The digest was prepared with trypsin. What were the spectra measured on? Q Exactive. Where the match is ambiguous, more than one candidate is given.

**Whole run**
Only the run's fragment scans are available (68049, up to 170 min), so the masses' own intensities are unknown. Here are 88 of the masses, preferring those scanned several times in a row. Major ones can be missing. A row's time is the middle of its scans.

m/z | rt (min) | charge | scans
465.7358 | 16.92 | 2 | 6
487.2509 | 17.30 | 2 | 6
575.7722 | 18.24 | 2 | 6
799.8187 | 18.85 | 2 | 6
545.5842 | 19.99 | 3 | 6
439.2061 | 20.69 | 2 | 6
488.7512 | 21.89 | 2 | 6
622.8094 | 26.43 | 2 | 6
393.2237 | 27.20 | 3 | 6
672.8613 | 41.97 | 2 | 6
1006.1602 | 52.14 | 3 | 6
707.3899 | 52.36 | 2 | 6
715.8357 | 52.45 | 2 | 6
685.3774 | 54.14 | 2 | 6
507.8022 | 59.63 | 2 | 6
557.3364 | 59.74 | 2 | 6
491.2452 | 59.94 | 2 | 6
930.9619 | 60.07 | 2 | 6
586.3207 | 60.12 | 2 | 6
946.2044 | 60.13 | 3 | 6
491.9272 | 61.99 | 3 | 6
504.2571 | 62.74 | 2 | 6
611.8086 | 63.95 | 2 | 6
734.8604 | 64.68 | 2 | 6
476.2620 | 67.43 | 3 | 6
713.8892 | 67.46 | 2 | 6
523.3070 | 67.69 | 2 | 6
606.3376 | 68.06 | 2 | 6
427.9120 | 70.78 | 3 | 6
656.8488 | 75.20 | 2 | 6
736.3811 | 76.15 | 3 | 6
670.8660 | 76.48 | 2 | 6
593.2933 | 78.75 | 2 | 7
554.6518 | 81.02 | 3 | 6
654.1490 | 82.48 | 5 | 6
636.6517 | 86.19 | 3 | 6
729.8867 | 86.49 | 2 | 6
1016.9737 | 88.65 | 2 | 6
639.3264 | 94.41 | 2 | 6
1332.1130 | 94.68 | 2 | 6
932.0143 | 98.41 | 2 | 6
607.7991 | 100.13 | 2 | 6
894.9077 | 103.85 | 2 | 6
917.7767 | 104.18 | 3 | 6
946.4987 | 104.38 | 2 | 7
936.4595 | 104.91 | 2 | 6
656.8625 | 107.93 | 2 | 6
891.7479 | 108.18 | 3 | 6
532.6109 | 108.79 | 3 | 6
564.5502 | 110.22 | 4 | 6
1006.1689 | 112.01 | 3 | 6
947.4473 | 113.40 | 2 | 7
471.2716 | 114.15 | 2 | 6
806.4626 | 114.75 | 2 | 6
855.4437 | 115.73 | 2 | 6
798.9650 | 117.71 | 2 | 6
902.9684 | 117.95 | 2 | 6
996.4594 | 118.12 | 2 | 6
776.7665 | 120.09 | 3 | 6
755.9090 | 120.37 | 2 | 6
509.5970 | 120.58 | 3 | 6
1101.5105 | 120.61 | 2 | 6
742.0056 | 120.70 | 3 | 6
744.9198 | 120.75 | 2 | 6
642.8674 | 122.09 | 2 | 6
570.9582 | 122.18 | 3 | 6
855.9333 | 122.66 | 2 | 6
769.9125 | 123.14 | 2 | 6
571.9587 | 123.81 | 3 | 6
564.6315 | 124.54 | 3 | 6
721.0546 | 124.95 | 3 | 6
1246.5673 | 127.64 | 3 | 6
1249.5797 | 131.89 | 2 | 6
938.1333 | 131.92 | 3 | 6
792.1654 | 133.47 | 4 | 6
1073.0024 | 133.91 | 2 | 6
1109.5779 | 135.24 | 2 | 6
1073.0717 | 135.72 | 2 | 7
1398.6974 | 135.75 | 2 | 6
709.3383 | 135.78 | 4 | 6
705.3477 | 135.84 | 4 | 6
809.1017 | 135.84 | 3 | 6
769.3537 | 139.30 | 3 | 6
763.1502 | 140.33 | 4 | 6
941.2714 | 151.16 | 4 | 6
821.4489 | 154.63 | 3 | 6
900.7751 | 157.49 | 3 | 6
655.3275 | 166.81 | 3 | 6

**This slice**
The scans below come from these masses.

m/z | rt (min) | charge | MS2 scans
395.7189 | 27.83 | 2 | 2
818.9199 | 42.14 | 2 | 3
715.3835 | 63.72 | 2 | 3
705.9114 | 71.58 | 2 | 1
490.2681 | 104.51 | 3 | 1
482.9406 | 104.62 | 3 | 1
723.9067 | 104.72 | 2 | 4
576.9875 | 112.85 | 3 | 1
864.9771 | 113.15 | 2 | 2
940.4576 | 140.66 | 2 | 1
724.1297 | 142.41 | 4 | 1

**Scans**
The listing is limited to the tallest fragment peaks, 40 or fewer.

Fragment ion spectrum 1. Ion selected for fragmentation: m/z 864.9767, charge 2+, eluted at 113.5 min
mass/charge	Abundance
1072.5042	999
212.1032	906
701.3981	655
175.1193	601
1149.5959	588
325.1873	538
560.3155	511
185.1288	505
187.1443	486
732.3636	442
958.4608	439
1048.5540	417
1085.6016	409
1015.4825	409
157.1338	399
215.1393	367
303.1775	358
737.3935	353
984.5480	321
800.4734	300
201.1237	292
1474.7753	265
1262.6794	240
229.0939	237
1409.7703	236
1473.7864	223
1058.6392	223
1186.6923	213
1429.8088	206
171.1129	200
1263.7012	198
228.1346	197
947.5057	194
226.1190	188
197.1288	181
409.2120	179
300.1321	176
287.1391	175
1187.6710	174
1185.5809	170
First choice: AIAPNLTTM(ox)VGELVGAR
Match probability: 0.99
Ions assigned:
175.1193  y_1
303.1775  y_3
701.3981  y_7
800.4734  y_8
947.5057  y_9
1048.5540  y_10
1149.5959  y_11
1262.6794  y_12
1473.7864  y_14
737.3935  y_14(2+)
185.1288  b_2
984.5480  y_10-CH4SO
1085.6016  y_11-CH4SO
1263.7012  b_13-CH4SO
157.1338  a_2
228.1346  int. VGA
325.1873  int. PNL

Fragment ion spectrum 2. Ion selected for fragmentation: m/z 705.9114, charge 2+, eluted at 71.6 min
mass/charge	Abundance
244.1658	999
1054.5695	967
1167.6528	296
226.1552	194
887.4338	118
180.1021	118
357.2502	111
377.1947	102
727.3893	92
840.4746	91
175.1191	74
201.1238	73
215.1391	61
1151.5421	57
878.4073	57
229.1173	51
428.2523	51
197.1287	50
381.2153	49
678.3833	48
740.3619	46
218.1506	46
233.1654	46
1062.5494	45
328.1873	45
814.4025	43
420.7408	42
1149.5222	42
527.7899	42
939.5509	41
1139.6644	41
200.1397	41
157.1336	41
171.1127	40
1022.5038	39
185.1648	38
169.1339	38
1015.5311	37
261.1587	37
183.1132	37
First choice: YGRPGPVLVDIPK
Match probability: 0.99
Ions assigned:
244.1658  y_2
357.2502  y_3
377.1947  b_3
727.3893  b_7
840.4746  b_8
420.7408  b_8(2+)
939.5509  b_9
1054.5695  b_10
527.7899  b_10(2+)
1167.6528  b_11
226.1552  y_2-H2O
1139.6644  a_11
169.1339  int. PV-CO
197.1287  int. PV
201.1238  int. DI-CO
229.1173  int. DI
328.1873  int. LVD

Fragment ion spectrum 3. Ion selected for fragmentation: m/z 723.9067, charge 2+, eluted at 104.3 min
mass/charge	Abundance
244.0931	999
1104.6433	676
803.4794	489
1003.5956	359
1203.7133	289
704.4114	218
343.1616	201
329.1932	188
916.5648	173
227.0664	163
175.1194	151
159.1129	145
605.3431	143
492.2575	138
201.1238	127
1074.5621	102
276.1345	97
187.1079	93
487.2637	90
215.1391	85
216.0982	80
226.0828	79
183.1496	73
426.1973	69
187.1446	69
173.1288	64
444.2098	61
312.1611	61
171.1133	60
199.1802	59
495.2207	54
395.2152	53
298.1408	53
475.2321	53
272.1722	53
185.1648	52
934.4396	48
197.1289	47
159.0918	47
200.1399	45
First choice: DQVTSIVVLYGPR
Match probability: 0.99
Ions assigned:
175.1194  y_1
272.1722  y_2
329.1932  y_3
492.2575  y_4
605.3431  y_5
704.4114  y_6
803.4794  y_7
916.5648  y_8
1003.5956  y_9
1104.6433  y_10
1203.7133  y_11
244.0931  b_2
343.1616  b_3
444.2098  b_4
475.2321  y_4-NH3
226.0828  b_2-H2O
227.0664  b_2-NH3
426.1973  b_4-H2O
216.0982  a_2
173.1288  int. VT-CO
201.1238  int. VT

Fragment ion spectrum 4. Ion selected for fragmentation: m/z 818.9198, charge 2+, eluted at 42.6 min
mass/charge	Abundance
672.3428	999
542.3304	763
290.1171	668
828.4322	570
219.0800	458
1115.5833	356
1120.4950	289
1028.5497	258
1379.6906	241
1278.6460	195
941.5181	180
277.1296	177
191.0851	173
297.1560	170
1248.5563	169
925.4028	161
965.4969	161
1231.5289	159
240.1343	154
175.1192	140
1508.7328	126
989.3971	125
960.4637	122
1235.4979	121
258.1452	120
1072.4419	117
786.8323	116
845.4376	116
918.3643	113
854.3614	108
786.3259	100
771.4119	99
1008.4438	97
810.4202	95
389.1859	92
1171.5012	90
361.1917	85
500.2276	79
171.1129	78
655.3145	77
First choice: KETYSSLGVPASGNAR
Match probability: 0.99
Ions assigned:
175.1192  y_1
672.3428  y_7
771.4119  y_8
828.4322  y_9
941.5181  y_10
1028.5497  y_11
1115.5833  y_12
1278.6460  y_13
1379.6906  y_14
1508.7328  y_15
258.1452  b_2
965.4969  b_9
655.3145  y_7-NH3
240.1343  b_2-H2O
171.1129  int. LG

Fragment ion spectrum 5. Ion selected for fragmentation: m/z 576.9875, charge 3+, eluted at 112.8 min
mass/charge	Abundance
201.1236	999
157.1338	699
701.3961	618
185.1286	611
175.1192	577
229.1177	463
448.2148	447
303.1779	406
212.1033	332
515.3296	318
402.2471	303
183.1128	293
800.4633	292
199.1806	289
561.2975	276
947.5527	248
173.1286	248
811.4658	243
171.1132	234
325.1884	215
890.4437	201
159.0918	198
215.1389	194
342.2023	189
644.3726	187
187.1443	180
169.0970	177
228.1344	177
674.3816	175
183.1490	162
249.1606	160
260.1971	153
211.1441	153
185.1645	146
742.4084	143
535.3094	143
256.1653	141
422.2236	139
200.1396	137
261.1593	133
Same neutral mass as scan 1, at another charge. Recurring here: scan 1's b_2, y_1, y_3, y_7 and y_8.
First choice: AIAPNLTTM(ox)VGELVGAR
Match probability: 0.99
Ions assigned:
175.1192  y_1
303.1779  y_3
402.2471  y_4
515.3296  y_5
644.3726  y_6
701.3961  y_7
800.4633  y_8
185.1286  b_2
256.1653  b_3
157.1338  a_2
228.1344  int. VGA
325.1884  int. PNL
342.2023  int. ELV

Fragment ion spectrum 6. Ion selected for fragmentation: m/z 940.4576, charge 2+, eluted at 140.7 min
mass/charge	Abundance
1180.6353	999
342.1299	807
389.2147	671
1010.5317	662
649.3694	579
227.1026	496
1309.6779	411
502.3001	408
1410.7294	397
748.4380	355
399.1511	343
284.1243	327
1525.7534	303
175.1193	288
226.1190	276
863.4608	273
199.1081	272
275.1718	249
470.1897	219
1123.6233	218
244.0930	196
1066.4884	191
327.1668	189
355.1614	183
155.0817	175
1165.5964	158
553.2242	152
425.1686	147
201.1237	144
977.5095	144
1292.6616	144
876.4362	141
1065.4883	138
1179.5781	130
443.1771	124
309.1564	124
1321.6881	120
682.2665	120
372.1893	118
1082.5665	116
First choice: AGPEDTEGLFDVFVNAAK
Match probability: 0.99
Ions assigned:
502.3001  y_5
649.3694  y_6
748.4380  y_7
863.4608  y_8
1010.5317  y_9
1123.6233  y_10
1180.6353  y_11
1309.6779  y_12
1410.7294  y_13
1525.7534  y_14
876.4362  y_16(2+)
226.1190  b_3
355.1614  b_4
470.1897  b_5
201.1237  y_2-NH3
1292.6616  y_12-NH3
553.2242  b_6-H2O
682.2665  b_7-H2O
327.1668  a_4
155.0817  int. GP
199.1081  int. PE-CO
227.1026  int. PE
284.1243  int. GPE
342.1299  int. PED
399.1511  int. GPED
443.1771  int. PEDT

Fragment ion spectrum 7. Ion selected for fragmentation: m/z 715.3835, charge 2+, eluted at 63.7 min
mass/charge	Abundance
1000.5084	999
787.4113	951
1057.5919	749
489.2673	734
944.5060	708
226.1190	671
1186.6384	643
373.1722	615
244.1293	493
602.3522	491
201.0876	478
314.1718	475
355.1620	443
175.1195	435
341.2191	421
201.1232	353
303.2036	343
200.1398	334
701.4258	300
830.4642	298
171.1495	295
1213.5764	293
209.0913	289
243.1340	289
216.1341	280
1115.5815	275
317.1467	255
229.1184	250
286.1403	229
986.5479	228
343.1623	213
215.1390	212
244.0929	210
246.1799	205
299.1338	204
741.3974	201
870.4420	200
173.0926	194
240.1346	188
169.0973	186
First choice: AELEAKPWISER selected as M+1
Match probability: 0.85
Ions assigned:
175.1195  y_1
787.4113  y_6
986.5479  y_8
1115.5815  y_9
201.0876  b_2
314.1718  b_3
173.0926  a_2

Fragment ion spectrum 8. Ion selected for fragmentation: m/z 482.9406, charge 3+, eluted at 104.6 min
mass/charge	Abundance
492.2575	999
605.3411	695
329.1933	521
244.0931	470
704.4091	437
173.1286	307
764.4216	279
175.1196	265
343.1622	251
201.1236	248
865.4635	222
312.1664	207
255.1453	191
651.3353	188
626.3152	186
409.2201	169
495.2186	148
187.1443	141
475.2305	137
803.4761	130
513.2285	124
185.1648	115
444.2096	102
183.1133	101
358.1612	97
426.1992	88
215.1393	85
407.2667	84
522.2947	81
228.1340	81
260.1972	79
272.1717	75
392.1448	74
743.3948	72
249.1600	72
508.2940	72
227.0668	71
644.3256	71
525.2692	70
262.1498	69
Same neutral mass as scan 3, in a different charge state and at about the same time. Shared peaks include that scan's b_4, y_1, y_2, y_3, y_4, y_5, y_6 and y_7.
First choice: DQVTSIVVLYGPR
Match probability: 0.99
Ions assigned:
175.1196  y_1
272.1717  y_2
329.1933  y_3
492.2575  y_4
605.3411  y_5
704.4091  y_6
803.4761  y_7
244.0931  b_2
343.1622  b_3
444.2096  b_4
644.3256  b_6
743.3948  b_7
255.1453  y_2-NH3
312.1664  y_3-NH3
475.2305  y_4-NH3
227.0668  b_2-NH3
426.1992  b_4-H2O
513.2285  b_5-H2O
626.3152  b_6-H2O
173.1286  int. VT-CO
183.1133  int. VT-H2O
201.1236  int. VT
228.1340  int. QV

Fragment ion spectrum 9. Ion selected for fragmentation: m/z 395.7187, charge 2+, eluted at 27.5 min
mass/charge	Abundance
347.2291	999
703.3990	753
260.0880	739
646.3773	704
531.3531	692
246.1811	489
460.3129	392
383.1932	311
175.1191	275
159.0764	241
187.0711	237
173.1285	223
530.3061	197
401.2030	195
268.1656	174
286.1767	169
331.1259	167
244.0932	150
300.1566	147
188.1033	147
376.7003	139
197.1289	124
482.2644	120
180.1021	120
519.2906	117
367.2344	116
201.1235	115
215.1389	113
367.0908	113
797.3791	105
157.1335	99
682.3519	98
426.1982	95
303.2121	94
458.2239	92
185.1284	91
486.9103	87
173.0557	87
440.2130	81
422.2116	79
First choice: SGDAITVK
Match probability: 0.99
Ions assigned:
246.1811  y_2
347.2291  y_3
460.3129  y_4
531.3531  y_5
646.3773  y_6
703.3990  y_7
260.0880  b_3
331.1259  b_4
426.1982  b_5-H2O
157.1335  int. AI-CO
159.0764  int. DA-CO
173.0557  int. GD
173.1285  int. TV-CO
185.1284  int. AI
187.0711  int. DA
197.1289  int. IT-H2O
201.1235  int. TV
215.1389  int. IT
244.0932  int. GDA
268.1656  int. AIT-H2O
286.1767  int. AIT
300.1566  int. DAI
401.2030  int. DAIT

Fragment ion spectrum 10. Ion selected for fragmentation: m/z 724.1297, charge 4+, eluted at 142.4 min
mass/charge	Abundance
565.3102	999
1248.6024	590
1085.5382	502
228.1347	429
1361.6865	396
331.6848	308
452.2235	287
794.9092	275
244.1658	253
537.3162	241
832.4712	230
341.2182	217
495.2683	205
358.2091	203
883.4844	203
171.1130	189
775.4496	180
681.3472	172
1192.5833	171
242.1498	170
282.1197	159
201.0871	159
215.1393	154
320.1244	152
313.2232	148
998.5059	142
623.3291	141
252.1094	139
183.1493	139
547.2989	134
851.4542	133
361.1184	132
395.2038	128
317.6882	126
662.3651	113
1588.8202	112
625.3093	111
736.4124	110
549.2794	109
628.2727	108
First choice: SGHLGLPLGC(cam)AEIGAVLYSDFLQHNPK
Match probability: 0.99
Ions assigned:
244.1658  y_2
358.2091  y_3
495.2683  y_4
623.3291  y_5
736.4124  y_6
883.4844  y_7
998.5059  y_8
1085.5382  y_9
1248.6024  y_10
1361.6865  y_11
681.3472  y_11(2+)
1588.8202  y_14
794.9092  y_14(2+)
851.4542  y_15(2+)
282.1197  b_3
395.2038  b_4
452.2235  b_5
565.3102  b_6
662.3651  b_7
331.6848  b_7(2+)
775.4496  b_8
832.4712  b_9
1192.5833  b_12
547.2989  b_6-H2O
537.3162  a_6
171.1130  int. LG
201.0871  int. AE
228.1347  int. GAV
242.1498  int. LQ
252.1094  int. HN
341.2182  int. IGAV
361.1184  int. C(cam)AE
628.2727  int. PLGC(cam)AE

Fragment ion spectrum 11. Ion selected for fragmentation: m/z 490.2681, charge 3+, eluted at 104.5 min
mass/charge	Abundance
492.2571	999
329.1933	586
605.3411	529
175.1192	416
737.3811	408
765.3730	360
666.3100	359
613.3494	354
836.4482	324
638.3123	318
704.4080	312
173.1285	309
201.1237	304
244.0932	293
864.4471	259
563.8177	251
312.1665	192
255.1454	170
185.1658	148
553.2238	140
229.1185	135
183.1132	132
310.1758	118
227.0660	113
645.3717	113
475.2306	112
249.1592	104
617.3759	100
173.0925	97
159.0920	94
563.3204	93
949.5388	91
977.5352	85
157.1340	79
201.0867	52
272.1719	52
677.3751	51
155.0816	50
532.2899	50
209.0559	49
First choice: none found

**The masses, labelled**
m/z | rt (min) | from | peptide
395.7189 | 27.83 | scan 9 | SGDAITVK
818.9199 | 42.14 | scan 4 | KETYSSLGVPASGNAR
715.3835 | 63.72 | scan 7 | AELEAKPWISER selected as M+1
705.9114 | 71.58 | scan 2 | YGRPGPVLVDIPK
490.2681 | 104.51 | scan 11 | unknown
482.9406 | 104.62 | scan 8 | DQVTSIVVLYGPR
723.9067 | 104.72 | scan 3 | DQVTSIVVLYGPR
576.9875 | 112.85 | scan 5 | AIAPNLTTM(ox)VGELVGAR
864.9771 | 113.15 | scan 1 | AIAPNLTTM(ox)VGELVGAR
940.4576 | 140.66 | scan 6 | AGPEDTEGLFDVFVNAAK
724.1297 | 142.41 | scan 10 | SGHLGLPLGC(cam)AEIGAVLYSDFLQHNPK